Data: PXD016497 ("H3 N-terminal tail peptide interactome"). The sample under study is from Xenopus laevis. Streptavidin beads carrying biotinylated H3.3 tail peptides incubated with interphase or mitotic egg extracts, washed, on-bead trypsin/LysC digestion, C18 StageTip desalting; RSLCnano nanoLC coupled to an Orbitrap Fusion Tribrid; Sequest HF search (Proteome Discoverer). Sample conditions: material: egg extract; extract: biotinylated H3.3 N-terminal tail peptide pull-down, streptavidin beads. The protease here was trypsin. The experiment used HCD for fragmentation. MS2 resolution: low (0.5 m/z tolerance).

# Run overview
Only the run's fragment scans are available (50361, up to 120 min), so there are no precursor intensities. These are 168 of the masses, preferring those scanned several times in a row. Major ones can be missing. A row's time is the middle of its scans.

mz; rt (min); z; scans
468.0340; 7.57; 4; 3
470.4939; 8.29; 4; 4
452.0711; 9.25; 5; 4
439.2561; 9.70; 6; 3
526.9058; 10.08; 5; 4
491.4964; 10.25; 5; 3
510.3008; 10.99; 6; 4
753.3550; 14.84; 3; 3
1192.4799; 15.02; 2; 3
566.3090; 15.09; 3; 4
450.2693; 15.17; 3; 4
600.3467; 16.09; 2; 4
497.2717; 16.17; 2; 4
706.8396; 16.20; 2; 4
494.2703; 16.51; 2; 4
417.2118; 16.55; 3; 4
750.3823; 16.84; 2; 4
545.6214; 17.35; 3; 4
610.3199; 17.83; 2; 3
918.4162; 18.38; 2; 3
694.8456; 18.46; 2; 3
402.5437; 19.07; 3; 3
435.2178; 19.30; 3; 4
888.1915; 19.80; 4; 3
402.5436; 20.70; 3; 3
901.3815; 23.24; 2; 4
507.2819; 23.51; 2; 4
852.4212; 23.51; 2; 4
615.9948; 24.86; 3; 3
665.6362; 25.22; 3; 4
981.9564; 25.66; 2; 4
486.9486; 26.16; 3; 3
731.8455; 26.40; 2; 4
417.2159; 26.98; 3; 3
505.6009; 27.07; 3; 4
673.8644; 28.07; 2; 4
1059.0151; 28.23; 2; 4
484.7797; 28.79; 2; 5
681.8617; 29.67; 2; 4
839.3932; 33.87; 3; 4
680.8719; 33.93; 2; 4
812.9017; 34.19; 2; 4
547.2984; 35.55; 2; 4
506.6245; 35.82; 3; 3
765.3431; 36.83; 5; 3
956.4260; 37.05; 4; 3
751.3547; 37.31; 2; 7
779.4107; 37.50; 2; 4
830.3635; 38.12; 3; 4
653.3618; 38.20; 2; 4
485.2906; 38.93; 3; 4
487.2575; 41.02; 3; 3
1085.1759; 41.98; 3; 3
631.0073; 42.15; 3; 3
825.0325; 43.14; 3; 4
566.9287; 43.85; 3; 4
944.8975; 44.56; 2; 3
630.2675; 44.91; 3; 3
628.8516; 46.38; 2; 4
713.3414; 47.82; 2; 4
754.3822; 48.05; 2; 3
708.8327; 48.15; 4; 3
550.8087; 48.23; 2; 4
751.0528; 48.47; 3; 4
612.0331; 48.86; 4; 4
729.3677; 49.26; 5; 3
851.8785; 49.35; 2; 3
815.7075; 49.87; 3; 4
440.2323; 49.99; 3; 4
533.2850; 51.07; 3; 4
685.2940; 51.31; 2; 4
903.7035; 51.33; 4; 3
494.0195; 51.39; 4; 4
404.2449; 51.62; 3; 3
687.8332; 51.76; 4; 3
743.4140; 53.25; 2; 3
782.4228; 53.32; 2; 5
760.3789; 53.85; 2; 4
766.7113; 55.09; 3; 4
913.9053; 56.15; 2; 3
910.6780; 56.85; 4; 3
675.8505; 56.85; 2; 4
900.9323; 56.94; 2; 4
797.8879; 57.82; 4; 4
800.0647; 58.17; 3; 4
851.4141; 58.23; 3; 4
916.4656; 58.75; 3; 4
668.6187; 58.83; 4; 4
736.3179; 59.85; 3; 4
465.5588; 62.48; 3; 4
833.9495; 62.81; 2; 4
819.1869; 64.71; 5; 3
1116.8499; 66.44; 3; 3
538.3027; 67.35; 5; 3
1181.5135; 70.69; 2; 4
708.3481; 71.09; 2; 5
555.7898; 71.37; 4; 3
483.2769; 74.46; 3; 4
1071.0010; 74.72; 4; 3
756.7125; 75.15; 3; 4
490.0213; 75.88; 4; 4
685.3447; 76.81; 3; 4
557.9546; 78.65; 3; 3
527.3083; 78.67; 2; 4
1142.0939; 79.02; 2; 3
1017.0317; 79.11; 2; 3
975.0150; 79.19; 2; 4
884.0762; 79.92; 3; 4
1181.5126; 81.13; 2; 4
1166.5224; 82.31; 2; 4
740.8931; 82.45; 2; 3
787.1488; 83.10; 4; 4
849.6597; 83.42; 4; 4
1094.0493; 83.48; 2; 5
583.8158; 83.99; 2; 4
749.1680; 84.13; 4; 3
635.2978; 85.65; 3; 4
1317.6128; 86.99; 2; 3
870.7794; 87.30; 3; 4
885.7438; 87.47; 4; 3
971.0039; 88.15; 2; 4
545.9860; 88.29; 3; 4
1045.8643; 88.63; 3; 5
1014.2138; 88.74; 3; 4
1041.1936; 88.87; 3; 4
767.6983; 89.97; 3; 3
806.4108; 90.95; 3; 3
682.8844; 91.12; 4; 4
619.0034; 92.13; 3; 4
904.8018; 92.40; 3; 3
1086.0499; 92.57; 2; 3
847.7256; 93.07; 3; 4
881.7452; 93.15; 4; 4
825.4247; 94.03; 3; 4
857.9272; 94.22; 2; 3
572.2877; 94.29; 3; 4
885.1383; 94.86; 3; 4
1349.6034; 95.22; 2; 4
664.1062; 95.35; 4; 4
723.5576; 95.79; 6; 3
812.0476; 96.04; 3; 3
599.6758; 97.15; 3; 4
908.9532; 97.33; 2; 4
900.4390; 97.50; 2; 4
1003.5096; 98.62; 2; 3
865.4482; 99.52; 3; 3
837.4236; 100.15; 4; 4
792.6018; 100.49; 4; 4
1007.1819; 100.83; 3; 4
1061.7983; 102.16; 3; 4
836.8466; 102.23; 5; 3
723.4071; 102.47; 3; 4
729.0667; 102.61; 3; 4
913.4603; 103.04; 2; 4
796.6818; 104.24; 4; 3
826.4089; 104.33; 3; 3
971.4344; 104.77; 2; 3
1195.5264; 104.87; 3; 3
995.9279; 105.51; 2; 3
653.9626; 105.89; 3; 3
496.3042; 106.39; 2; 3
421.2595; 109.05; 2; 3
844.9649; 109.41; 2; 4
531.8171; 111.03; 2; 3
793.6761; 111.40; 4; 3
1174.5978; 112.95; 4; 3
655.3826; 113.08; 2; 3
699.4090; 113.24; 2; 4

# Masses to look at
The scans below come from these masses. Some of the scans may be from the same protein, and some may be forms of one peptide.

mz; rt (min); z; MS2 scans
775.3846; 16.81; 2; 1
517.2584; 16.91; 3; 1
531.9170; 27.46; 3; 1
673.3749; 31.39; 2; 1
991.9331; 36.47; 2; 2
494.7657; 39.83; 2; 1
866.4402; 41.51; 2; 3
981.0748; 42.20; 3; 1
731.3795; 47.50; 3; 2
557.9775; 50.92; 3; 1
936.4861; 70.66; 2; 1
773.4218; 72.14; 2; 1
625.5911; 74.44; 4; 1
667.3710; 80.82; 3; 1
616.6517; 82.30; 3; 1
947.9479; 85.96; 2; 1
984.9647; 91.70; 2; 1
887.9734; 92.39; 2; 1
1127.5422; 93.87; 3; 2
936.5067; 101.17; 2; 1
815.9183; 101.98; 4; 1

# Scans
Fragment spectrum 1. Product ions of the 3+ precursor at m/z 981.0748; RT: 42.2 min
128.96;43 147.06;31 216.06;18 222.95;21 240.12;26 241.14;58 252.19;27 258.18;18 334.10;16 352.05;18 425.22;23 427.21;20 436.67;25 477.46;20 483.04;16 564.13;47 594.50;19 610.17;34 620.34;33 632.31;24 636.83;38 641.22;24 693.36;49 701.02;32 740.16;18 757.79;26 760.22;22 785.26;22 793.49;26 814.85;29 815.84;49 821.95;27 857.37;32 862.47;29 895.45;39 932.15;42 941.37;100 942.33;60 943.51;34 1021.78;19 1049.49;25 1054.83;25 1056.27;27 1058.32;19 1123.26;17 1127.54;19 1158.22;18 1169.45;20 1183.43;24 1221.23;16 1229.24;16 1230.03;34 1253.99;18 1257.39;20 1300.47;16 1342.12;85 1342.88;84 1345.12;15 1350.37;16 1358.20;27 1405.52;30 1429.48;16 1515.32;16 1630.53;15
Rank 1: no confident match

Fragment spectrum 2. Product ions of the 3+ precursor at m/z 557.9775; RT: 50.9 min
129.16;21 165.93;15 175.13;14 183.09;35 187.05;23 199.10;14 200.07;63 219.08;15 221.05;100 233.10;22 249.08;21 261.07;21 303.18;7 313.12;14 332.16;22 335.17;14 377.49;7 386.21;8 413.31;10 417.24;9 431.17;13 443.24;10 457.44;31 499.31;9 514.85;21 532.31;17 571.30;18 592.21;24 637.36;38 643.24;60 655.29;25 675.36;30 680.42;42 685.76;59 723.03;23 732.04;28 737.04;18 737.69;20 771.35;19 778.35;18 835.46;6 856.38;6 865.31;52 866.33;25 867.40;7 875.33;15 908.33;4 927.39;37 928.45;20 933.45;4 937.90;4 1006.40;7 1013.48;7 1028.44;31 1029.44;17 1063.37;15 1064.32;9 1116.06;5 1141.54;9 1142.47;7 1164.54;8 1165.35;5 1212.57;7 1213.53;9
Rank 1: AQLFALTGVQPDRQK (99%)
Source protein: Ubiquitin carboxyl-terminal hydrolase (usp14.S, Q641D7)
Assigned peaks:
129.16;21[unknown] 165.93;15[unknown] 175.13;14[unknown] 183.09;35[b2-NH3] 187.05;23[unknown] 199.10;14[unknown] 200.07;63[b2] 219.08;15[unknown] 221.05;100[unknown] 233.10;22[unknown] 249.08;21[unknown] 261.07;21[unknown] 303.18;7[unknown] 313.12;14[b3] 332.16;22[unknown] 335.17;14[unknown] 377.49;7[unknown] 386.21;8[y6++] 413.31;10[unknown] 417.24;9[unknown] 431.17;13[y3] 443.24;10[b4-NH3] 457.44;31[unknown] 499.31;9[unknown] 514.85;21[y9++] 532.31;17[unknown] 571.30;18[y10++] 592.21;24[unknown] 637.36;38[unknown] 643.24;60[y5] 655.29;25[unknown] 675.36;30[unknown] 680.42;42[y12++] 685.76;59[unknown] 723.03;23[unknown] 732.04;28[unknown] 737.04;18[y13++] 737.69;20[unknown] 771.35;19[y6] 778.35;18[unknown] 835.46;6[unknown] 856.38;6[unknown] 865.31;52[unknown] 866.33;25[unknown] 867.40;7[unknown] 875.33;15[unknown] 908.33;4[unknown] 927.39;37[y8] 928.45;20[y8 iso1] 933.45;4[unknown] 937.90;4[unknown] 1006.40;7[unknown] 1013.48;7[unknown] 1028.44;31[y9] 1029.44;17[unknown] 1063.37;15[unknown] 1064.32;9[unknown] 1116.06;5[unknown] 1141.54;9[y10] 1142.47;7[y10 iso1] 1164.54;8[unknown] 1165.35;5[unknown] 1212.57;7[y11] 1213.53;9[unknown]

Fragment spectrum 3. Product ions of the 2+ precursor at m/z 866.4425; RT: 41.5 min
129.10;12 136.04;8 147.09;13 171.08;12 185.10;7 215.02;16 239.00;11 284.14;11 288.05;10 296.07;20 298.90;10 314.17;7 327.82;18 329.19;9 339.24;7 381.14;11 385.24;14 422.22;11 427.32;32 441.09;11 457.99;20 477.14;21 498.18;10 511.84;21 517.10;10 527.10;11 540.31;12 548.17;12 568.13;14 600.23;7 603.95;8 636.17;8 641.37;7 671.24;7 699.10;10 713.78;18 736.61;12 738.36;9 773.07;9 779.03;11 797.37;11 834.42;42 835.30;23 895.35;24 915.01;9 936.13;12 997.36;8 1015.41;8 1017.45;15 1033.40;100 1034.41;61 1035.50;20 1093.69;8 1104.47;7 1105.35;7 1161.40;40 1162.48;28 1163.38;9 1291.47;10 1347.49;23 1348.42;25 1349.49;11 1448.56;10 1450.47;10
Rank 1: VAITGEGAPSTSLANDTK (99%)
Source protein: Protein PRRC2B isoform X1 (prrc2b.S, A0A8J0TPU3)
Assigned peaks:
129.10;12[y1-H2O] 136.04;8[unknown] 147.09;13[y1] 171.08;12[b2] 185.10;7[unknown] 215.02;16[unknown] 239.00;11[unknown] 284.14;11[b3] 288.05;10[unknown] 296.07;20[unknown] 298.90;10[unknown] 314.17;7[unknown] 327.82;18[unknown] 329.19;9[unknown] 339.24;7[unknown] 381.14;11[unknown] 385.24;14[b4] 422.22;11[unknown] 427.32;32[unknown] 441.09;11[unknown] 457.99;20[unknown] 477.14;21[y4] 498.18;10[unknown] 511.84;21[unknown] 517.10;10[y10++] 527.10;11[unknown] 540.31;12[unknown] 548.17;12[y5] 568.13;14[unknown] 600.23;7[a7] 603.95;8[unknown] 636.17;8[unknown] 641.37;7[unknown] 671.24;7[a8] 699.10;10[b8] 713.78;18[unknown] 736.61;12[unknown] 738.36;9[unknown] 773.07;9[unknown] 779.03;11[unknown] 797.37;11[unknown] 834.42;42[unknown] 835.30;23[unknown] 895.35;24[unknown] 915.01;9[unknown] 936.13;12[unknown] 997.36;8[unknown] 1015.41;8[y10-H2O] 1017.45;15[unknown] 1033.40;100[y10] 1034.41;61[y10 iso1] 1035.50;20[unknown] 1093.69;8[unknown] 1104.47;7[y11] 1105.35;7[unknown] 1161.40;40[y12] 1162.48;28[y12 iso1] 1163.38;9[unknown] 1291.47;10[unknown] 1347.49;23[y14] 1348.42;25[unknown] 1349.49;11[unknown] 1448.56;10[y15] 1450.47;10[unknown]

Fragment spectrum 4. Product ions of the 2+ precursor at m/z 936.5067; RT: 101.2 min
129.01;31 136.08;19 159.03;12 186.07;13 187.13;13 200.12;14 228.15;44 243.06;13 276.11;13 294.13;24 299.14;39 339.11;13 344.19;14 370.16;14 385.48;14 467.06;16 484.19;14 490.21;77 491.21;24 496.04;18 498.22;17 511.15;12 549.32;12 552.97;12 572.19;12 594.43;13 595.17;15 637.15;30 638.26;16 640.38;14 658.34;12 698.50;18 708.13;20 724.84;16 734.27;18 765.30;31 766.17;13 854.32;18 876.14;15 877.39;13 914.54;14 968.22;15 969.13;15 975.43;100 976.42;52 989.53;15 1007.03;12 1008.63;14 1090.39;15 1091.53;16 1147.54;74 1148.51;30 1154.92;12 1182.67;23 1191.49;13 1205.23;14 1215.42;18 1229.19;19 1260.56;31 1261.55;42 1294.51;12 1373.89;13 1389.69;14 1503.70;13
Rank 1: VQAANQLGDPLGAFPVFK (99%)
Source protein: N-alpha-acetyltransferase 40 (naa40, Q6NUH2)
Assigned peaks:
129.01;31[y1-H2O] 136.08;19[unknown] 159.03;12[unknown] 186.07;13[unknown] 187.13;13[unknown] 200.12;14[a2] 228.15;44[b2] 243.06;13[unknown] 276.11;13[y2-H2O] 294.13;24[y2] 299.14;39[b3] 339.11;13[unknown] 344.19;14[unknown] 370.16;14[b4] 385.48;14[unknown] 467.06;16[b5-NH3] 484.19;14[b5] 490.21;77[y4] 491.21;24[y4 iso1] 496.04;18[unknown] 498.22;17[unknown] 511.15;12[unknown] 549.32;12[unknown] 552.97;12[unknown] 572.19;12[unknown] 594.43;13[unknown] 595.17;15[b6-NH3] 637.15;30[y5] 638.26;16[y5 iso1] 640.38;14[unknown] 658.34;12[unknown] 698.50;18[unknown] 708.13;20[b7-NH3 or y6] 724.84;16[unknown] 734.27;18[unknown] 765.30;31[y7] 766.17;13[y7 iso1] 854.32;18[unknown] 876.14;15[unknown] 877.39;13[unknown] 914.54;14[unknown] 968.22;15[unknown] 969.13;15[unknown] 975.43;100[y9] 976.42;52[y9 iso1] 989.53;15[unknown] 1007.03;12[unknown] 1008.63;14[unknown] 1090.39;15[y10] 1091.53;16[unknown] 1147.54;74[y11] 1148.51;30[y11 iso1] 1154.92;12[unknown] 1182.67;23[unknown] 1191.49;13[unknown] 1205.23;14[unknown] 1215.42;18[unknown] 1229.19;19[unknown] 1260.56;31[y12] 1261.55;42[unknown] 1294.51;12[unknown] 1373.89;13[unknown] 1389.69;14[unknown] 1503.70;13[unknown]

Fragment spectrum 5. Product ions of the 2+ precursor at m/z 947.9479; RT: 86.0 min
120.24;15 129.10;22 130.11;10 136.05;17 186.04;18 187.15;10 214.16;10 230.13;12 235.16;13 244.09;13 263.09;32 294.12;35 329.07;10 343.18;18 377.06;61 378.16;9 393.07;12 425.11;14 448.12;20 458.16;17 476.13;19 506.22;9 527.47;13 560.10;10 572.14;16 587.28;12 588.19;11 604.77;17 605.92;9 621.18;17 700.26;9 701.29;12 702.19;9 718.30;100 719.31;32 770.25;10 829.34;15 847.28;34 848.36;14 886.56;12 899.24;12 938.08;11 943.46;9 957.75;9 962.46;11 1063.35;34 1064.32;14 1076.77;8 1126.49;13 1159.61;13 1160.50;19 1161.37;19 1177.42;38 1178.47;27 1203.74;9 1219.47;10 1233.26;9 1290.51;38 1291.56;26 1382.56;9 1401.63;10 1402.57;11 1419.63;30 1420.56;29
Rank 1: FDNVELNTDEPPMVFK (99%)
Source protein: Ubiquitin carboxyl-terminal hydrolase (usp14.S, Q641D7)
Assigned peaks:
120.24;15[unknown] 129.10;22[y1-H2O] 130.11;10[unknown] 136.05;17[unknown] 186.04;18[unknown] 187.15;10[unknown] 214.16;10[unknown] 230.13;12[unknown] 235.16;13[a2] 244.09;13[unknown] 263.09;32[b2] 294.12;35[y2] 329.07;10[unknown] 343.18;18[unknown] 377.06;61[b3] 378.16;9[b3 iso1] 393.07;12[y3] 425.11;14[unknown] 448.12;20[a4] 458.16;17[b4-H2O] 476.13;19[b4] 506.22;9[y4-H2O] 527.47;13[unknown] 560.10;10[unknown] 572.14;16[unknown] 587.28;12[unknown] 588.19;11[unknown] 604.77;17[unknown] 605.92;9[unknown] 621.18;17[y5] 700.26;9[b6-H2O or y6-H2O] 701.29;12[y6-NH3 or b6-NH3] 702.19;9[unknown] 718.30;100[y6 or b6] 719.31;32[unknown] 770.25;10[unknown] 829.34;15[y7-H2O] 847.28;34[y7] 848.36;14[y7 iso1] 886.56;12[unknown] 899.24;12[unknown] 938.08;11[unknown] 943.46;9[unknown] 957.75;9[unknown] 962.46;11[y8] 1063.35;34[y9] 1064.32;14[y9 iso1] 1076.77;8[unknown] 1126.49;13[unknown] 1159.61;13[unknown] 1160.50;19[unknown] 1161.37;19[unknown] 1177.42;38[y10] 1178.47;27[y10 iso1] 1203.74;9[unknown] 1219.47;10[unknown] 1233.26;9[unknown] 1290.51;38[y11] 1291.56;26[y11 iso1] 1382.56;9[unknown] 1401.63;10[y12-H2O] 1402.57;11[y12-NH3] 1419.63;30[y12] 1420.56;29[y12 iso1]

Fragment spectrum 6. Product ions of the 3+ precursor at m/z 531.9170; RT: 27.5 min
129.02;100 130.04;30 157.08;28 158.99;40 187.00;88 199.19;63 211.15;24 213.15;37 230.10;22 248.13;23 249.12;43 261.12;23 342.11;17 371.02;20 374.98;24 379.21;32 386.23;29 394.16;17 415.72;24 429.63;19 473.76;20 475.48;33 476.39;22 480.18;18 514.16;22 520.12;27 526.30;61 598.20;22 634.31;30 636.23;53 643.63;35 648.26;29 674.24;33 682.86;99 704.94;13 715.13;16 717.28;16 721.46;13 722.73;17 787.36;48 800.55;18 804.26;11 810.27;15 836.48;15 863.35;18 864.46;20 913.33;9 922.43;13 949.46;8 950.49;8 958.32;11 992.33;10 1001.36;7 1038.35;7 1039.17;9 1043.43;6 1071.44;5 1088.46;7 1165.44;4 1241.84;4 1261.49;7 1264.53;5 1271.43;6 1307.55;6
Rank 1: DNGIRPSSMEQMTK (99%)
Source protein: Trifunctional enzyme subunit beta, mitochondrial (XELAEV_18028316mg, A0A974HKZ7)
Assigned peaks:
129.02;100[y1-H2O] 130.04;30[unknown] 157.08;28[unknown] 158.99;40[unknown] 187.00;88[unknown] 199.19;63[unknown] 211.15;24[unknown] 213.15;37[unknown] 230.10;22[b2 or y2-H2O] 248.13;23[y2] 249.12;43[unknown] 261.12;23[unknown] 342.11;17[unknown] 371.02;20[b7++] 374.98;24[unknown] 379.21;32[y3] 386.23;29[unknown] 394.16;17[unknown] 415.72;24[unknown] 429.63;19[unknown] 473.76;20[unknown] 475.48;33[unknown] 476.39;22[unknown] 480.18;18[b9++] 514.16;22[unknown] 520.12;27[y9++] 526.30;61[precursor-H2O+++] 598.20;22[y10++] 634.31;30[unknown] 636.23;53[y5] 643.63;35[unknown] 648.26;29[unknown] 674.24;33[b12++] 682.86;99[y12++] 704.94;13[unknown] 715.13;16[unknown] 717.28;16[unknown] 721.46;13[unknown] 722.73;17[unknown] 787.36;48[unknown] 800.55;18[unknown] 804.26;11[unknown] 810.27;15[unknown] 836.48;15[unknown] 863.35;18[unknown] 864.46;20[unknown] 913.33;9[unknown] 922.43;13[unknown] 949.46;8[unknown] 950.49;8[unknown] 958.32;11[b9] 992.33;10[unknown] 1001.36;7[unknown] 1038.35;7[y9] 1039.17;9[unknown] 1043.43;6[unknown] 1071.44;5[unknown] 1088.46;7[unknown] 1165.44;4[unknown] 1241.84;4[unknown] 1261.49;7[unknown] 1264.53;5[unknown] 1271.43;6[unknown] 1307.55;6[y11]

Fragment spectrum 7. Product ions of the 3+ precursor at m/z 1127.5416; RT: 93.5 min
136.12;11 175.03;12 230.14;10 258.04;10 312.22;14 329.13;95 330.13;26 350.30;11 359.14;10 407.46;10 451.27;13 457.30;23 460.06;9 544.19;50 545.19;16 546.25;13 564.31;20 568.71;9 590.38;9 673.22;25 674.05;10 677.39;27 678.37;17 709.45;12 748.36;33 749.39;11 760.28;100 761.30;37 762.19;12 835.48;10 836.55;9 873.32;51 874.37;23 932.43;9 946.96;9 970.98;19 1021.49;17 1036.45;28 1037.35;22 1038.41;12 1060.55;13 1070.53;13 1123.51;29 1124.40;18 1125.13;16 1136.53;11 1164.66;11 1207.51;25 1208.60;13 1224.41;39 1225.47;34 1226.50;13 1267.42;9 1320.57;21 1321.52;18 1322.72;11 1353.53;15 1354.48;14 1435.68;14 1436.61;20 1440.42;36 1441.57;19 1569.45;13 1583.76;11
Rank 1: VLHTLLASGEDALDFTQESETSYISESGAPGR (99%)
Source protein: Nuclear pore complex protein Nup93 (nup93, Q7ZX96)
Assigned peaks:
136.12;11[Imm-Y] 175.03;12[y1] 230.14;10[unknown] 258.04;10[unknown] 312.22;14[unknown] 329.13;95[y3] 330.13;26[unknown] 350.30;11[unknown] 359.14;10[unknown] 407.46;10[unknown] 451.27;13[b4] 457.30;23[y5] 460.06;9[unknown] 544.19;50[y6] 545.19;16[y6 iso1] 546.25;13[unknown] 564.31;20[b5] 568.71;9[b11++] 590.38;9[unknown] 673.22;25[y7] 674.05;10[y7 iso1] 677.39;27[b6] 678.37;17[unknown] 709.45;12[unknown] 748.36;33[b7] 749.39;11[b7 iso1] 760.28;100[y8] 761.30;37[y8 iso1] 762.19;12[unknown] 835.48;10[b8] 836.55;9[unknown] 873.32;51[y9] 874.37;23[y9 iso1] 932.43;9[unknown] 946.96;9[unknown] 970.98;19[b18++] 1021.49;17[b10] 1036.45;28[y10] 1037.35;22[y10 iso1] 1038.41;12[unknown] 1060.55;13[unknown] 1070.53;13[unknown] 1123.51;29[y11] 1124.40;18[y11 iso1] 1125.13;16[unknown] 1136.53;11[b11] 1164.66;11[unknown] 1207.51;25[b12] 1208.60;13[b12 iso1] 1224.41;39[y12] 1225.47;34[y12 iso1] 1226.50;13[unknown] 1267.42;9[unknown] 1320.57;21[b13] 1321.52;18[b13 iso1] 1322.72;11[unknown] 1353.53;15[y13] 1354.48;14[unknown] 1435.68;14[b14] 1436.61;20[unknown] 1440.42;36[y14] 1441.57;19[y14 iso1] 1569.45;13[unknown] 1583.76;11[unknown]

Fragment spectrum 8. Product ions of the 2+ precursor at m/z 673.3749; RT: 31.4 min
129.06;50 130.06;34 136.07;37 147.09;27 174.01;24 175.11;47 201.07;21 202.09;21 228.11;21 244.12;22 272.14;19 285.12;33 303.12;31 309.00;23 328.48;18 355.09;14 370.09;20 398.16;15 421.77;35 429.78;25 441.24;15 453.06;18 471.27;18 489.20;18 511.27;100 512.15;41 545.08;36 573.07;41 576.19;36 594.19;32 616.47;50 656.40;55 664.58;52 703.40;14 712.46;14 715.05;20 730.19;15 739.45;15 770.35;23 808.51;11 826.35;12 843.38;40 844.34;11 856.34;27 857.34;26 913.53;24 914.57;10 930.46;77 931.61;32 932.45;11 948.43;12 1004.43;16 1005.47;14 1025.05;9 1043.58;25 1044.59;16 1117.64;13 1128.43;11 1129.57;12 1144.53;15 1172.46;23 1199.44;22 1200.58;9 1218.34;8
Rank 1: NSTLSQVLREAK (99%)
Source protein: Protein FAM114A2 (XELAEV_18019985mg, A0A974D6Y5)
Assigned peaks:
129.06;50[y1-H2O] 130.06;34[unknown] 136.07;37[unknown] 147.09;27[y1] 174.01;24[a2] 175.11;47[unknown] 201.07;21[y2-NH3] 202.09;21[b2] 228.11;21[unknown] 244.12;22[unknown] 272.14;19[unknown] 285.12;33[b3-H2O] 303.12;31[b3] 309.00;23[unknown] 328.48;18[unknown] 355.09;14[unknown] 370.09;20[unknown] 398.16;15[b4-H2O] 421.77;35[unknown] 429.78;25[unknown] 441.24;15[unknown] 453.06;18[unknown] 471.27;18[unknown] 489.20;18[unknown] 511.27;100[unknown] 512.15;41[unknown] 545.08;36[unknown] 573.07;41[y10++] 576.19;36[unknown] 594.19;32[unknown] 616.47;50[y5 or y11++] 656.40;55[unknown] 664.58;52[precursor-H2O++] 703.40;14[unknown] 712.46;14[unknown] 715.05;20[unknown] 730.19;15[b7] 739.45;15[unknown] 770.35;23[unknown] 808.51;11[unknown] 826.35;12[b8-NH3] 843.38;40[y7 or b8] 844.34;11[unknown] 856.34;27[unknown] 857.34;26[unknown] 913.53;24[unknown] 914.57;10[unknown] 930.46;77[y8] 931.61;32[y8 iso1] 932.45;11[unknown] 948.43;12[unknown] 1004.43;16[unknown] 1005.47;14[unknown] 1025.05;9[unknown] 1043.58;25[y9] 1044.59;16[y9 iso1] 1117.64;13[unknown] 1128.43;11[b10] 1129.57;12[unknown] 1144.53;15[y10] 1172.46;23[unknown] 1199.44;22[unknown] 1200.58;9[unknown] 1218.34;8[unknown]

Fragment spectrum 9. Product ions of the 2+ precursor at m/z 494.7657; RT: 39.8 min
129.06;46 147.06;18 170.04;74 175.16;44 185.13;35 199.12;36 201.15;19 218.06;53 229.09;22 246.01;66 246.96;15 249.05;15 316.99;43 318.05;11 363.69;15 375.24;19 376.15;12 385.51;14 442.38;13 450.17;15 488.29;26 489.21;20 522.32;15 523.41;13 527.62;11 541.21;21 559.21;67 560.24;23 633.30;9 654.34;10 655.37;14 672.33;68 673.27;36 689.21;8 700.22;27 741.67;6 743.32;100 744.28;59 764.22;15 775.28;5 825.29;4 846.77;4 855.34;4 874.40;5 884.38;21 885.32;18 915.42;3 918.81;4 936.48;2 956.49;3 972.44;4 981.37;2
Rank 1: NMALAIAER (99%)
Source protein: Nuclear pore complex protein Nup93 (nup93, Q7ZX96)
Assigned peaks:
129.06;46[unknown] 147.06;18[unknown] 170.04;74[unknown] 175.16;44[y1] 185.13;35[unknown] 199.12;36[unknown] 201.15;19[unknown] 218.06;53[a2] 229.09;22[b2-NH3] 246.01;66[b2] 246.96;15[unknown] 249.05;15[unknown] 316.99;43[b3] 318.05;11[unknown] 363.69;15[unknown] 375.24;19[y3] 376.15;12[unknown] 385.51;14[unknown] 442.38;13[unknown] 450.17;15[unknown] 488.29;26[y4] 489.21;20[unknown] 522.32;15[unknown] 523.41;13[unknown] 527.62;11[unknown] 541.21;21[y5-H2O] 559.21;67[y5] 560.24;23[y5 iso1] 633.30;9[unknown] 654.34;10[y6-H2O] 655.37;14[y6-NH3] 672.33;68[y6] 673.27;36[y6 iso1] 689.21;8[unknown] 700.22;27[unknown] 741.67;6[unknown] 743.32;100[y7] 744.28;59[y7 iso1] 764.22;15[unknown] 775.28;5[unknown] 825.29;4[unknown] 846.77;4[unknown] 855.34;4[unknown] 874.40;5[y8] 884.38;21[unknown] 885.32;18[unknown] 915.42;3[unknown] 918.81;4[unknown] 936.48;2[unknown] 956.49;3[unknown] 972.44;4[unknown] 981.37;2[unknown]

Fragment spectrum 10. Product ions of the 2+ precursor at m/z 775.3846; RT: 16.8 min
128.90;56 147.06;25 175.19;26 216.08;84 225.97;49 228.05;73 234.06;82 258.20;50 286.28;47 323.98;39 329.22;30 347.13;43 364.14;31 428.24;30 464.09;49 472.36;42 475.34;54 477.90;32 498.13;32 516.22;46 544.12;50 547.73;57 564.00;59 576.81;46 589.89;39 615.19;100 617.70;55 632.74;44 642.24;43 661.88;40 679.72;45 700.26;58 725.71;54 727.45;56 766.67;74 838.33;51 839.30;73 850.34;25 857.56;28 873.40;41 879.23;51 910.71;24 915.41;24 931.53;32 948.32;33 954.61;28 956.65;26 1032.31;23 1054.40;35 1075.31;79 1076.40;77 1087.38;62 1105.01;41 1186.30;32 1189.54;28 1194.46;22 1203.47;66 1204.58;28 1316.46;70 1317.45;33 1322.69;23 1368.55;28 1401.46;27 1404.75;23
Rank 1: VQQGERDFDQISK (99%)
Source protein: Sorting nexin-2 (snx2.S, A0A8J1LIL8)
Assigned peaks:
128.90;56[unknown] 147.06;25[y1] 175.19;26[unknown] 216.08;84[unknown] 225.97;49[unknown] 228.05;73[b2] 234.06;82[y2] 258.20;50[unknown] 286.28;47[unknown] 323.98;39[unknown] 329.22;30[y3-H2O] 347.13;43[y3] 364.14;31[unknown] 428.24;30[unknown] 464.09;49[unknown] 472.36;42[unknown] 475.34;54[y4] 477.90;32[unknown] 498.13;32[unknown] 516.22;46[unknown] 544.12;50[unknown] 547.73;57[unknown] 564.00;59[unknown] 576.81;46[unknown] 589.89;39[unknown] 615.19;100[unknown] 617.70;55[unknown] 632.74;44[unknown] 642.24;43[unknown] 661.88;40[y11++] 679.72;45[unknown] 700.26;58[unknown] 725.71;54[y12++] 727.45;56[unknown] 766.67;74[precursor-H2O++] 838.33;51[unknown] 839.30;73[unknown] 850.34;25[unknown] 857.56;28[unknown] 873.40;41[unknown] 879.23;51[unknown] 910.71;24[unknown] 915.41;24[unknown] 931.53;32[unknown] 948.32;33[unknown] 954.61;28[unknown] 956.65;26[unknown] 1032.31;23[unknown] 1054.40;35[unknown] 1075.31;79[b9] 1076.40;77[unknown] 1087.38;62[unknown] 1105.01;41[unknown] 1186.30;32[unknown] 1189.54;28[unknown] 1194.46;22[y10] 1203.47;66[b10] 1204.58;28[b10 iso1] 1316.46;70[b11] 1317.45;33[b11 iso1] 1322.69;23[y11] 1368.55;28[unknown] 1401.46;27[unknown] 1404.75;23[unknown]

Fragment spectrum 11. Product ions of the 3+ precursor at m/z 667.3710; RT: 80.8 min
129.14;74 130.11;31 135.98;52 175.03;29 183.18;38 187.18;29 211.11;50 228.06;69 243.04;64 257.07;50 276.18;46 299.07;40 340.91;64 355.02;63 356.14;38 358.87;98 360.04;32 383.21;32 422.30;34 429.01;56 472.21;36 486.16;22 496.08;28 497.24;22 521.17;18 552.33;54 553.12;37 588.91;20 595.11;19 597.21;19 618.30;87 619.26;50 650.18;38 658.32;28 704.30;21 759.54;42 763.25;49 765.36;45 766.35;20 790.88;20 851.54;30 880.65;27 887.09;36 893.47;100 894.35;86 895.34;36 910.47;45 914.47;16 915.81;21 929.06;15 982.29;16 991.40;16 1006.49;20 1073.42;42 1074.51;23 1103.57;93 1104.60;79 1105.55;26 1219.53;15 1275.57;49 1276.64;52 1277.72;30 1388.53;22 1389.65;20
Compared with scan 4, the neutral mass is about 128.09 Da heavier. Recurring here: that scan's b2 and b3. Shifted by that mass: that scan's y2 to 422.30 (y3 here), y4 to 618.30 (y5 here), y5 to 765.36 (y6 here), y7 to 893.47 (y8 here), y9 to 1103.57 (y10 here).
Rank 1: VQAANQLGDPLGAFPVFKK (99%)
Source protein: N-alpha-acetyltransferase 40 (naa40, Q6NUH2)
Assigned peaks:
129.14;74[unknown] 130.11;31[unknown] 135.98;52[unknown] 175.03;29[unknown] 183.18;38[unknown] 187.18;29[unknown] 211.11;50[unknown] 228.06;69[b2] 243.04;64[unknown] 257.07;50[y2-H2O] 276.18;46[unknown] 299.07;40[b3] 340.91;64[unknown] 355.02;63[unknown] 356.14;38[unknown] 358.87;98[unknown] 360.04;32[unknown] 383.21;32[y6++] 422.30;34[y3] 429.01;56[unknown] 472.21;36[unknown] 486.16;22[unknown] 496.08;28[unknown] 497.24;22[unknown] 521.17;18[y4] 552.33;54[y10++] 553.12;37[unknown] 588.91;20[unknown] 595.11;19[b6-NH3] 597.21;19[unknown] 618.30;87[y5] 619.26;50[unknown] 650.18;38[unknown] 658.32;28[unknown] 704.30;21[unknown] 759.54;42[unknown] 763.25;49[unknown] 765.36;45[y6] 766.35;20[y6 iso1] 790.88;20[unknown] 851.54;30[y16++] 880.65;27[unknown] 887.09;36[y17++] 893.47;100[y8] 894.35;86[unknown] 895.34;36[unknown] 910.47;45[unknown] 914.47;16[unknown] 915.81;21[unknown] 929.06;15[unknown] 982.29;16[unknown] 991.40;16[unknown] 1006.49;20[y9] 1073.42;42[unknown] 1074.51;23[unknown] 1103.57;93[y10] 1104.60;79[y10 iso1] 1105.55;26[unknown] 1219.53;15[unknown] 1275.57;49[y12] 1276.64;52[unknown] 1277.72;30[unknown] 1388.53;22[unknown] 1389.65;20[unknown]

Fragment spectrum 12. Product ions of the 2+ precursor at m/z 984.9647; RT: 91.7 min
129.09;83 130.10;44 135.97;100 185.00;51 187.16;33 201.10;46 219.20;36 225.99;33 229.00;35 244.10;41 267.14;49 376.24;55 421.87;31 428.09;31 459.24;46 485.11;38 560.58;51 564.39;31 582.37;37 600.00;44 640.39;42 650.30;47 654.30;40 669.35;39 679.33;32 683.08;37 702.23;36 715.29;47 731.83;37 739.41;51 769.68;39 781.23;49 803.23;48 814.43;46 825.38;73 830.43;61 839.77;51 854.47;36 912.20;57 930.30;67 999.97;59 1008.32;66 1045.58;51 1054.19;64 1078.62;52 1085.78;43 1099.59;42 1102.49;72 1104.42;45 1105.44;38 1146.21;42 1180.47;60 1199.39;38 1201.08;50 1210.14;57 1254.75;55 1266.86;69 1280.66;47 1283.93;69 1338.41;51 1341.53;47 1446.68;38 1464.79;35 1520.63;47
Rank 1: no confident match

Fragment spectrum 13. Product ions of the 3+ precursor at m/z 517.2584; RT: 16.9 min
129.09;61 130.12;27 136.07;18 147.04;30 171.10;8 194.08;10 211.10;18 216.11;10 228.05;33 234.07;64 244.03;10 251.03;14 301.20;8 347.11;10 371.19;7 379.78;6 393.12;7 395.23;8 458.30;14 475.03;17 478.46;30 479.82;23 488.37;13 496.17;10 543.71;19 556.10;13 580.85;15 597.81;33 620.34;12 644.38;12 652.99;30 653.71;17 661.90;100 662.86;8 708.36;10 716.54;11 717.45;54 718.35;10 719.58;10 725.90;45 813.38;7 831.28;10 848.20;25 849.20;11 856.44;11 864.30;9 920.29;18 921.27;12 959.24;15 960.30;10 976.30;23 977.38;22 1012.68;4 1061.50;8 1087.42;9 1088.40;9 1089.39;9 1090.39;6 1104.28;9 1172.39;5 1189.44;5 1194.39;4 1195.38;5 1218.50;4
Same neutral mass as scan 10, at another charge and at about the same time. Shared peaks include that scan's b2, y1, y2, y3, y4, y10, y11++ and y12++.
Rank 1: VQQGERDFDQISK (99%)
Source protein: Sorting nexin-2 (snx2.S, A0A8J1LIL8)
Assigned peaks:
129.09;61[y1-H2O] 130.12;27[unknown] 136.07;18[unknown] 147.04;30[y1] 171.10;8[unknown] 194.08;10[unknown] 211.10;18[b2-NH3] 216.11;10[y2-H2O] 228.05;33[b2] 234.07;64[y2] 244.03;10[unknown] 251.03;14[unknown] 301.20;8[unknown] 347.11;10[y3] 371.19;7[unknown] 379.78;6[y9+++] 393.12;7[unknown] 395.23;8[b4-H2O] 458.30;14[unknown] 475.03;17[y4] 478.46;30[unknown] 479.82;23[unknown] 488.37;13[unknown] 496.17;10[unknown] 543.71;19[unknown] 556.10;13[unknown] 580.85;15[unknown] 597.81;33[y10++] 620.34;12[unknown] 644.38;12[unknown] 652.99;30[y11-H2O++] 653.71;17[unknown] 661.90;100[y11++] 662.86;8[unknown] 708.36;10[unknown] 716.54;11[unknown] 717.45;54[unknown] 718.35;10[unknown] 719.58;10[unknown] 725.90;45[y12++] 813.38;7[b7] 831.28;10[unknown] 848.20;25[unknown] 849.20;11[unknown] 856.44;11[unknown] 864.30;9[unknown] 920.29;18[unknown] 921.27;12[unknown] 959.24;15[unknown] 960.30;10[unknown] 976.30;23[unknown] 977.38;22[unknown] 1012.68;4[unknown] 1061.50;8[unknown] 1087.42;9[unknown] 1088.40;9[unknown] 1089.39;9[unknown] 1090.39;6[unknown] 1104.28;9[unknown] 1172.39;5[unknown] 1189.44;5[unknown] 1194.39;4[y10] 1195.38;5[unknown] 1218.50;4[unknown]

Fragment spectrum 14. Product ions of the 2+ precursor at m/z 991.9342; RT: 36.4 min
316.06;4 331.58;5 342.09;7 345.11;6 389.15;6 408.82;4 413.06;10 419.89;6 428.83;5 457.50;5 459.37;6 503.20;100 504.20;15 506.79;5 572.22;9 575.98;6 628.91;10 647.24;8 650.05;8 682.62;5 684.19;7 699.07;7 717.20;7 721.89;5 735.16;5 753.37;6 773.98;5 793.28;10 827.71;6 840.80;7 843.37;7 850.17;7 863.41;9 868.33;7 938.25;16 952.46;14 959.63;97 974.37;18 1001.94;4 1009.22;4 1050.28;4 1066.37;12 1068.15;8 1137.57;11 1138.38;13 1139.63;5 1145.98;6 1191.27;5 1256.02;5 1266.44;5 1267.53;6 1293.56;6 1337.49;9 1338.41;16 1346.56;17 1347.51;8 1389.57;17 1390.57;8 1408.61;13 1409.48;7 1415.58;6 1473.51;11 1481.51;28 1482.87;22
Rank 1: SQEETAAEAGAAFGQSDDAK (90%)
Source protein: Protein FAM114A2 (XELAEV_18019985mg, A0A974D6Y5)
Assigned peaks:
316.06;4[y3-NH3] 331.58;5[unknown] 342.09;7[unknown] 345.11;6[b3] 389.15;6[unknown] 408.82;4[unknown] 413.06;10[unknown] 419.89;6[unknown] 428.83;5[unknown] 457.50;5[unknown] 459.37;6[unknown] 503.20;100[unknown] 504.20;15[unknown] 506.79;5[unknown] 572.22;9[unknown] 575.98;6[unknown] 628.91;10[unknown] 647.24;8[unknown] 650.05;8[unknown] 682.62;5[unknown] 684.19;7[unknown] 699.07;7[unknown] 717.20;7[b7] 721.89;5[unknown] 735.16;5[unknown] 753.37;6[unknown] 773.98;5[unknown] 793.28;10[unknown] 827.71;6[unknown] 840.80;7[unknown] 843.37;7[unknown] 850.17;7[unknown] 863.41;9[unknown] 868.33;7[unknown] 938.25;16[y9] 952.46;14[unknown] 959.63;97[unknown] 974.37;18[b10] 1001.94;4[unknown] 1009.22;4[unknown] 1050.28;4[unknown] 1066.37;12[y11] 1068.15;8[unknown] 1137.57;11[y12] 1138.38;13[unknown] 1139.63;5[unknown] 1145.98;6[unknown] 1191.27;5[unknown] 1256.02;5[unknown] 1266.44;5[y13] 1267.53;6[unknown] 1293.56;6[unknown] 1337.49;9[y14] 1338.41;16[unknown] 1346.56;17[unknown] 1347.51;8[unknown] 1389.57;17[unknown] 1390.57;8[unknown] 1408.61;13[y15] 1409.48;7[y15 iso1] 1415.58;6[unknown] 1473.51;11[unknown] 1481.51;28[unknown] 1482.87;22[unknown]

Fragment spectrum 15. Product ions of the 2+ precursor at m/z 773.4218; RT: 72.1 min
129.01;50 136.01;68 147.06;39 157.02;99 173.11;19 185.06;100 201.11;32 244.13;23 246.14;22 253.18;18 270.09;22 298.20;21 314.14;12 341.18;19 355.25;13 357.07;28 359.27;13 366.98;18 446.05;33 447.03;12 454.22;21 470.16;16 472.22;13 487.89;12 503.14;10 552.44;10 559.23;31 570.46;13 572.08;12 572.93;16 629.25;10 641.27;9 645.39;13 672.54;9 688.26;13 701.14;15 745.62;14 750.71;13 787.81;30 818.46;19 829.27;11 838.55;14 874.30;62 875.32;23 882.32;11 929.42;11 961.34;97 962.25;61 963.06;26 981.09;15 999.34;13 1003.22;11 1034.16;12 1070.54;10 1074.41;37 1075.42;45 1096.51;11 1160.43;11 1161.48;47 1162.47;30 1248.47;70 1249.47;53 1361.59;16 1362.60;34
Rank 1: AILSSLSGEELAEVK (99%)
Source protein: Protein FAM114A2 (XELAEV_18019985mg, A0A974D6Y5)
Assigned peaks:
129.01;50[y1-H2O] 136.01;68[unknown] 147.06;39[y1] 157.02;99[a2] 173.11;19[unknown] 185.06;100[b2] 201.11;32[unknown] 244.13;23[unknown] 246.14;22[y2] 253.18;18[unknown] 270.09;22[a3] 298.20;21[b3] 314.14;12[unknown] 341.18;19[unknown] 355.25;13[unknown] 357.07;28[y3-H2O or a4] 359.27;13[unknown] 366.98;18[unknown] 446.05;33[y4] 447.03;12[y4 iso1] 454.22;21[b5-H2O] 470.16;16[unknown] 472.22;13[b5] 487.89;12[unknown] 503.14;10[unknown] 552.44;10[unknown] 559.23;31[y5] 570.46;13[unknown] 572.08;12[unknown] 572.93;16[unknown] 629.25;10[unknown] 641.27;9[unknown] 645.39;13[unknown] 672.54;9[unknown] 688.26;13[y6] 701.14;15[unknown] 745.62;14[unknown] 750.71;13[unknown] 787.81;30[unknown] 818.46;19[unknown] 829.27;11[unknown] 838.55;14[unknown] 874.30;62[y8] 875.32;23[y8 iso1] 882.32;11[unknown] 929.42;11[unknown] 961.34;97[y9] 962.25;61[y9 iso1] 963.06;26[unknown] 981.09;15[unknown] 999.34;13[unknown] 1003.22;11[unknown] 1034.16;12[unknown] 1070.54;10[unknown] 1074.41;37[y10] 1075.42;45[unknown] 1096.51;11[unknown] 1160.43;11[unknown] 1161.48;47[y11] 1162.47;30[y11 iso1] 1248.47;70[y12] 1249.47;53[y12 iso1] 1361.59;16[y13] 1362.60;34[unknown]

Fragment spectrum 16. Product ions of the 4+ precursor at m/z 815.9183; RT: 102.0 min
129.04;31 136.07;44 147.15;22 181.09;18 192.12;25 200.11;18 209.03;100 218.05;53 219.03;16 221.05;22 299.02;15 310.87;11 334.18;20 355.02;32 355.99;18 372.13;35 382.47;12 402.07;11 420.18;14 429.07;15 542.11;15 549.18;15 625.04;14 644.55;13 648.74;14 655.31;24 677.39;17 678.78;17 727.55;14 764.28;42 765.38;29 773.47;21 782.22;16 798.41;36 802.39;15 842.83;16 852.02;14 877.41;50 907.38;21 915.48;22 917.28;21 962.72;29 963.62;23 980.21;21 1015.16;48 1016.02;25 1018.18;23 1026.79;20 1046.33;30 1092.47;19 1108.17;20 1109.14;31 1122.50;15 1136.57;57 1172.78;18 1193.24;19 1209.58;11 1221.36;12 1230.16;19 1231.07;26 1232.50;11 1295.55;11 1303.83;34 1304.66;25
Rank 1: AHYGLLFDEYQGLAHLEALELLSKESDAK (99%)
Source protein: Protein FAM114A2 (XELAEV_18019985mg, A0A974D6Y5)
Assigned peaks:
129.04;31[y1-H2O] 136.07;44[Imm-Y] 147.15;22[y1] 181.09;18[a2] 192.12;25[unknown] 200.11;18[y2-H2O] 209.03;100[b2] 218.05;53[y2] 219.03;16[unknown] 221.05;22[unknown] 299.02;15[unknown] 310.87;11[unknown] 334.18;20[unknown] 355.02;32[unknown] 355.99;18[unknown] 372.13;35[b3] 382.47;12[unknown] 402.07;11[y4-H2O or b7++] 420.18;14[y4] 429.07;15[b4] 542.11;15[b5] 549.18;15[y5] 625.04;14[unknown] 644.55;13[unknown] 648.74;14[unknown] 655.31;24[b6] 677.39;17[y6] 678.78;17[unknown] 727.55;14[unknown] 764.28;42[y7] 765.38;29[unknown] 773.47;21[y14++] 782.22;16[y21+++] 798.41;36[unknown] 802.39;15[b7] 842.83;16[unknown] 852.02;14[unknown] 877.41;50[y8] 907.38;21[y24+++] 915.48;22[unknown] 917.28;21[b8] 962.72;29[y18++] 963.62;23[unknown] 980.21;21[unknown] 1015.16;48[b18++] 1016.02;25[unknown] 1018.18;23[unknown] 1026.79;20[y19++] 1046.33;30[b9] 1092.47;19[unknown] 1108.17;20[y20++] 1109.14;31[unknown] 1122.50;15[unknown] 1136.57;57[unknown] 1172.78;18[y21++] 1193.24;19[unknown] 1209.58;11[b10] 1221.36;12[unknown] 1230.16;19[y22++] 1231.07;26[unknown] 1232.50;11[y11] 1295.55;11[unknown] 1303.83;34[y23++ or y12] 1304.66;25[unknown]

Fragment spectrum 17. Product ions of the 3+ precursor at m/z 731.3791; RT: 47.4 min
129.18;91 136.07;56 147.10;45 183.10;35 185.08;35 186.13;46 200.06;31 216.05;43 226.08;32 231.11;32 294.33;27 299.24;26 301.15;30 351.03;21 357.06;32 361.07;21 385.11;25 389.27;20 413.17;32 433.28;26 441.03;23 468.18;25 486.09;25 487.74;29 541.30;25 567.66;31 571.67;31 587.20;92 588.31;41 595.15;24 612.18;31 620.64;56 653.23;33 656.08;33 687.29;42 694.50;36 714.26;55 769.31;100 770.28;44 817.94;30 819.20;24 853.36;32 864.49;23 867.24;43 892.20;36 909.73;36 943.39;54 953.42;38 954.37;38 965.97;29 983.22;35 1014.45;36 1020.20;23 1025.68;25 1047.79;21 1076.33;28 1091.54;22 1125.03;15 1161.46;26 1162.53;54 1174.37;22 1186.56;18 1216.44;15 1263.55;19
Rank 1: KLDPDSIPSPQANELPSQQK (99%)
Source protein: Protein transport protein Sec24C isoform X1 (sec24c.L, A0A8J0T9Y2)
Assigned peaks:
129.18;91[unknown] 136.07;56[unknown] 147.10;45[y1] 183.10;35[unknown] 185.08;35[unknown] 186.13;46[unknown] 200.06;31[unknown] 216.05;43[unknown] 226.08;32[unknown] 231.11;32[unknown] 294.33;27[y5++] 299.24;26[unknown] 301.15;30[unknown] 351.03;21[unknown] 357.06;32[b3] 361.07;21[unknown] 385.11;25[y3-H2O or b7++] 389.27;20[unknown] 413.17;32[unknown] 433.28;26[unknown] 441.03;23[unknown] 468.18;25[unknown] 486.09;25[unknown] 487.74;29[unknown] 541.30;25[a5] 567.66;31[unknown] 571.67;31[y10++] 587.20;92[y5] 588.31;41[y5 iso1] 595.15;24[unknown] 612.18;31[unknown] 620.64;56[y11++] 653.23;33[unknown] 656.08;33[unknown] 687.29;42[unknown] 694.50;36[unknown] 714.26;55[unknown] 769.31;100[b7] 770.28;44[b7 iso1] 817.94;30[unknown] 819.20;24[unknown] 853.36;32[unknown] 864.49;23[unknown] 867.24;43[unknown] 892.20;36[unknown] 909.73;36[unknown] 943.39;54[y8] 953.42;38[b9] 954.37;38[unknown] 965.97;29[unknown] 983.22;35[unknown] 1014.45;36[y9] 1020.20;23[unknown] 1025.68;25[unknown] 1047.79;21[unknown] 1076.33;28[unknown] 1091.54;22[unknown] 1125.03;15[unknown] 1161.46;26[b11-NH3] 1162.53;54[unknown] 1174.37;22[unknown] 1186.56;18[unknown] 1216.44;15[unknown] 1263.55;19[unknown]

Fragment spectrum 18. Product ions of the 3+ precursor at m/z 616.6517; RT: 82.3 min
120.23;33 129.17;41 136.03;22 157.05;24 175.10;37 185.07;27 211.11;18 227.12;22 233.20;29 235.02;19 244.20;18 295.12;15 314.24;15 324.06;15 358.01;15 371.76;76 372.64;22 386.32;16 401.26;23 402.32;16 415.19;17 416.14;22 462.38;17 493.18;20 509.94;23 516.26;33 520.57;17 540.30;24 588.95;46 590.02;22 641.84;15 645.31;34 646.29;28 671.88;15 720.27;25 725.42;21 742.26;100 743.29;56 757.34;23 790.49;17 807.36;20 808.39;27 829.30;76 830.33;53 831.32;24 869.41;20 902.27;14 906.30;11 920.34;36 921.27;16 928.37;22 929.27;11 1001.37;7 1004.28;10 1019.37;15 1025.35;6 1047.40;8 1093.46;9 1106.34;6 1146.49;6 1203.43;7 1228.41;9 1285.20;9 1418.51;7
Rank 1: FDDDKVSIVSPEDILR (99%)
Source protein: Ubiquitin carboxyl-terminal hydrolase (usp14.S, Q641D7)
Assigned peaks:
120.23;33[unknown] 129.17;41[unknown] 136.03;22[unknown] 157.05;24[y1-H2O] 175.10;37[y1] 185.07;27[unknown] 211.11;18[unknown] 227.12;22[unknown] 233.20;29[unknown] 235.02;19[a2] 244.20;18[unknown] 295.12;15[unknown] 314.24;15[unknown] 324.06;15[unknown] 358.01;15[unknown] 371.76;76[y6++] 372.64;22[unknown] 386.32;16[unknown] 401.26;23[y3] 402.32;16[unknown] 415.19;17[y7++] 416.14;22[unknown] 462.38;17[unknown] 493.18;20[b4] 509.94;23[unknown] 516.26;33[y4] 520.57;17[unknown] 540.30;24[unknown] 588.95;46[unknown] 590.02;22[unknown] 641.84;15[unknown] 645.31;34[y5] 646.29;28[unknown] 671.88;15[unknown] 720.27;25[b6] 725.42;21[y6-NH3] 742.26;100[y6] 743.29;56[y6 iso1] 757.34;23[unknown] 790.49;17[unknown] 807.36;20[b7] 808.39;27[unknown] 829.30;76[y7] 830.33;53[y7 iso1] 831.32;24[unknown] 869.41;20[unknown] 902.27;14[unknown] 906.30;11[unknown] 920.34;36[b8] 921.27;16[b8 iso1] 928.37;22[y8] 929.27;11[y8 iso1] 1001.37;7[b9-H2O] 1004.28;10[unknown] 1019.37;15[b9] 1025.35;6[unknown] 1047.40;8[unknown] 1093.46;9[unknown] 1106.34;6[b10] 1146.49;6[unknown] 1203.43;7[b11] 1228.41;9[unknown] 1285.20;9[unknown] 1418.51;7[unknown]

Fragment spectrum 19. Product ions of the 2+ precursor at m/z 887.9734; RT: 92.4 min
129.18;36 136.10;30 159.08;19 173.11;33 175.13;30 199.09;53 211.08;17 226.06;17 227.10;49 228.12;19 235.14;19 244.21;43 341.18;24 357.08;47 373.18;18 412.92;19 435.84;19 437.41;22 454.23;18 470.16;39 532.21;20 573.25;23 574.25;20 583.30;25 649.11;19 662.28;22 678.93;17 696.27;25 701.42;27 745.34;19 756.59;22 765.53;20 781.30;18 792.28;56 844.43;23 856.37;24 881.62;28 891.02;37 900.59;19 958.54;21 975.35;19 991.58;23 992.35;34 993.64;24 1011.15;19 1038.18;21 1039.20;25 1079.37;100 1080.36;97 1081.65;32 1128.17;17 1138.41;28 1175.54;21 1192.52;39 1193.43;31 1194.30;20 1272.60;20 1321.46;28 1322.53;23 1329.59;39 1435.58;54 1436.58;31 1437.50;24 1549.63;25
Rank 1: LIINELSTVMEANATR (99%)
Source protein: Importin 9 L homeolog isoform X1 (ipo9.L, A0A8J0UEZ2)
Assigned peaks:
129.18;36[unknown] 136.10;30[unknown] 159.08;19[unknown] 173.11;33[unknown] 175.13;30[y1] 199.09;53[a2] 211.08;17[unknown] 226.06;17[unknown] 227.10;49[b2] 228.12;19[unknown] 235.14;19[unknown] 244.21;43[unknown] 341.18;24[unknown] 357.08;47[unknown] 373.18;18[unknown] 412.92;19[unknown] 435.84;19[unknown] 437.41;22[unknown] 454.23;18[b4] 470.16;39[unknown] 532.21;20[y5] 573.25;23[unknown] 574.25;20[unknown] 583.30;25[b5] 649.11;19[unknown] 662.28;22[unknown] 678.93;17[unknown] 696.27;25[b6] 701.42;27[unknown] 745.34;19[unknown] 756.59;22[unknown] 765.53;20[unknown] 781.30;18[unknown] 792.28;56[y7] 844.43;23[unknown] 856.37;24[a8] 881.62;28[unknown] 891.02;37[unknown] 900.59;19[unknown] 958.54;21[unknown] 975.35;19[y9-NH3] 991.58;23[unknown] 992.35;34[y9] 993.64;24[unknown] 1011.15;19[unknown] 1038.18;21[unknown] 1039.20;25[unknown] 1079.37;100[y10] 1080.36;97[unknown] 1081.65;32[unknown] 1128.17;17[unknown] 1138.41;28[unknown] 1175.54;21[y11-NH3] 1192.52;39[y11] 1193.43;31[y11 iso1] 1194.30;20[unknown] 1272.60;20[unknown] 1321.46;28[y12] 1322.53;23[y12 iso1] 1329.59;39[unknown] 1435.58;54[y13] 1436.58;31[y13 iso1] 1437.50;24[unknown] 1549.63;25[unknown]

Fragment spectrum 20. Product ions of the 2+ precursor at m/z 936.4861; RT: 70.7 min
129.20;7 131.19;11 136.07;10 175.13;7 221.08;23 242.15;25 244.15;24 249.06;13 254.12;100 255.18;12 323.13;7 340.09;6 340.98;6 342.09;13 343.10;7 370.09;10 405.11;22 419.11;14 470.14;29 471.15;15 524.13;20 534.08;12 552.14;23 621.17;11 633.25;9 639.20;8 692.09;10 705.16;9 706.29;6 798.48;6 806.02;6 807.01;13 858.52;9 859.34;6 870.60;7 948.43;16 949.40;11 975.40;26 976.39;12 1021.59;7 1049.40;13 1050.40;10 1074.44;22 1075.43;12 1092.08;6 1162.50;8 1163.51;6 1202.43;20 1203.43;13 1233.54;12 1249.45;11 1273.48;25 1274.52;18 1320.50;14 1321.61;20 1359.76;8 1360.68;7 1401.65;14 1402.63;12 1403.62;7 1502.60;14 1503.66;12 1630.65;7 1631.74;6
Rank 1: LQQTQAQVNEVVDIMR (99%)
Source protein: V-SNARE coiled-coil homology domain-containing protein (XELAEV_18037616mg, A0A974CCN6)
Assigned peaks:
129.20;7[unknown] 131.19;11[unknown] 136.07;10[unknown] 175.13;7[y1] 221.08;23[unknown] 242.15;25[b2] 244.15;24[unknown] 249.06;13[unknown] 254.12;100[unknown] 255.18;12[unknown] 323.13;7[unknown] 340.09;6[unknown] 340.98;6[unknown] 342.09;13[a3] 343.10;7[unknown] 370.09;10[b3] 405.11;22[unknown] 419.11;14[y3] 470.14;29[unknown] 471.15;15[b4] 524.13;20[unknown] 534.08;12[y4] 552.14;23[unknown] 621.17;11[unknown] 633.25;9[y5] 639.20;8[unknown] 692.09;10[unknown] 705.16;9[unknown] 706.29;6[unknown] 798.48;6[b7] 806.02;6[unknown] 807.01;13[y14-H2O++] 858.52;9[unknown] 859.34;6[unknown] 870.60;7[unknown] 948.43;16[unknown] 949.40;11[unknown] 975.40;26[y8] 976.39;12[y8 iso1] 1021.59;7[unknown] 1049.40;13[unknown] 1050.40;10[unknown] 1074.44;22[y9] 1075.43;12[y9 iso1] 1092.08;6[unknown] 1162.50;8[unknown] 1163.51;6[unknown] 1202.43;20[y10] 1203.43;13[y10 iso1] 1233.54;12[unknown] 1249.45;11[unknown] 1273.48;25[y11] 1274.52;18[y11 iso1] 1320.50;14[b12-H2O] 1321.61;20[b12-NH3] 1359.76;8[unknown] 1360.68;7[unknown] 1401.65;14[y12] 1402.63;12[y12 iso1] 1403.62;7[unknown] 1502.60;14[y13] 1503.66;12[y13 iso1] 1630.65;7[y14] 1631.74;6[y14 iso1]

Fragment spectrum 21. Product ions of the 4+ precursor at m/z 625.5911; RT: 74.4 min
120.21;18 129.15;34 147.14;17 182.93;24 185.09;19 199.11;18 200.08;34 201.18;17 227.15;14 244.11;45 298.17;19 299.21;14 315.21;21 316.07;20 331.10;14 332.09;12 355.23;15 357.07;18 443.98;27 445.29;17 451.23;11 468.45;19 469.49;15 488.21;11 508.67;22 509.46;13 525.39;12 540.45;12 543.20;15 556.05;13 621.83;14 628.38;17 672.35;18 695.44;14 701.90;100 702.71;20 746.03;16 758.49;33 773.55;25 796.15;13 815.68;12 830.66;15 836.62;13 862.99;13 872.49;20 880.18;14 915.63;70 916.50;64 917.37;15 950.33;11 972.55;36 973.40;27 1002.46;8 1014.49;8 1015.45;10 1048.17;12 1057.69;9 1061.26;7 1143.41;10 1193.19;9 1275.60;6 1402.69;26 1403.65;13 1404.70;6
Rank 1: AQDAGLLSDIIPYKVPGRETVEK (99%)
Source protein: Trifunctional enzyme subunit beta, mitochondrial (XELAEV_18028316mg, A0A974HKZ7)
Assigned peaks:
120.21;18[unknown] 129.15;34[y1-H2O] 147.14;17[y1] 182.93;24[unknown] 185.09;19[unknown] 199.11;18[unknown] 200.08;34[b2] 201.18;17[unknown] 227.15;14[unknown] 244.11;45[unknown] 298.17;19[b3-NH3] 299.21;14[unknown] 315.21;21[b3] 316.07;20[unknown] 331.10;14[unknown] 332.09;12[unknown] 355.23;15[unknown] 357.07;18[unknown] 443.98;27[unknown] 445.29;17[unknown] 451.23;11[unknown] 468.45;19[y12+++] 469.49;15[unknown] 488.21;11[unknown] 508.67;22[unknown] 509.46;13[unknown] 525.39;12[unknown] 540.45;12[b11-H2O++] 543.20;15[unknown] 556.05;13[unknown] 621.83;14[unknown] 628.38;17[unknown] 672.35;18[unknown] 695.44;14[unknown] 701.90;100[y12++] 702.71;20[unknown] 746.03;16[unknown] 758.49;33[y13++] 773.55;25[unknown] 796.15;13[unknown] 815.68;12[unknown] 830.66;15[unknown] 836.62;13[unknown] 862.99;13[unknown] 872.49;20[y15++] 880.18;14[unknown] 915.63;70[y8] 916.50;64[unknown] 917.37;15[unknown] 950.33;11[unknown] 972.55;36[y17++] 973.40;27[unknown] 1002.46;8[unknown] 1014.49;8[y9] 1015.45;10[unknown] 1048.17;12[unknown] 1057.69;9[y19++] 1061.26;7[unknown] 1143.41;10[unknown] 1193.19;9[unknown] 1275.60;6[unknown] 1402.69;26[y12] 1403.65;13[y12 iso1] 1404.70;6[unknown]

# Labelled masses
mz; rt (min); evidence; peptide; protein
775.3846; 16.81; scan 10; VQQGERDFDQISK; snx2.S
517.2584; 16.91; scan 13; VQQGERDFDQISK; snx2.S
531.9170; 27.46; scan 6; DNGIRPSSMEQMTK; Trifunctional enzyme subunit beta, mitochondrial (A0A974HKZ7)
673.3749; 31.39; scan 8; NSTLSQVLREAK; Protein FAM114A2 (A0A974D6Y5)
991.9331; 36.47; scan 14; SQEETAAEAGAAFGQSDDAK; Protein FAM114A2 (A0A974D6Y5)
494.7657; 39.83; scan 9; NMALAIAER; nup93
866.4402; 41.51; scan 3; VAITGEGAPSTSLANDTK; prrc2b.S
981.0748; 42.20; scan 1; unknown; -
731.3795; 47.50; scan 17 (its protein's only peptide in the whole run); KLDPDSIPSPQANELPSQQK; sec24c.L (rests on one peptide)
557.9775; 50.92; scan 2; AQLFALTGVQPDRQK; usp14.S
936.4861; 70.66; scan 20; LQQTQAQVNEVVDIMR; V-SNARE coiled-coil homology domain-containing protein (A0A974CCN6)
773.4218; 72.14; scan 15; AILSSLSGEELAEVK; Protein FAM114A2 (A0A974D6Y5)
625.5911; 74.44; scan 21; AQDAGLLSDIIPYKVPGRETVEK; Trifunctional enzyme subunit beta, mitochondrial (A0A974HKZ7)
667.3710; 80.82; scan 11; VQAANQLGDPLGAFPVFKK; naa40
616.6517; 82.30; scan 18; FDDDKVSIVSPEDILR; usp14.S
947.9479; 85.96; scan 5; FDNVELNTDEPPMVFK; usp14.S
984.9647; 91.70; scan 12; unknown; -
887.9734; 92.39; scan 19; LIINELSTVMEANATR; ipo9.L
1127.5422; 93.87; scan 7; VLHTLLASGEDALDFTQESETSYISESGAPGR; nup93
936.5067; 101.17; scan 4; VQAANQLGDPLGAFPVFK; naa40
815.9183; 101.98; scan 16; AHYGLLFDEYQGLAHLEALELLSKESDAK; Protein FAM114A2 (A0A974D6Y5)

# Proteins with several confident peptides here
- Scans 2, 5 and 18: 3 peptides of Ubiquitin carboxyl-terminal hydrolase (usp14.S, Q641D7). These scans cover residues 15-45 and 445-460 of its 489 residues.
- Scans 4 and 11: 2 peptides of N-alpha-acetyltransferase 40 (naa40, Q6NUH2). These scans cover residues 29-47 of its 236 residues.
- Scans 6 and 21: 2 peptides of Trifunctional enzyme subunit beta, mitochondrial (XELAEV_18028316mg, A0A974HKZ7). These scans cover residues 251-287 of its 470 residues.
- Scans 7 and 9: 2 peptides of Nuclear pore complex protein Nup93 (nup93, Q7ZX96). These scans cover residues 144-175 and 666-674 of its 820 residues.
- Scans 8, 14, 15 and 16: 4 peptides of Protein FAM114A2 (XELAEV_18019985mg, A0A974D6Y5). These scans cover residues 128-147, 212-223, 242-270 and 273-287 of its 491 residues.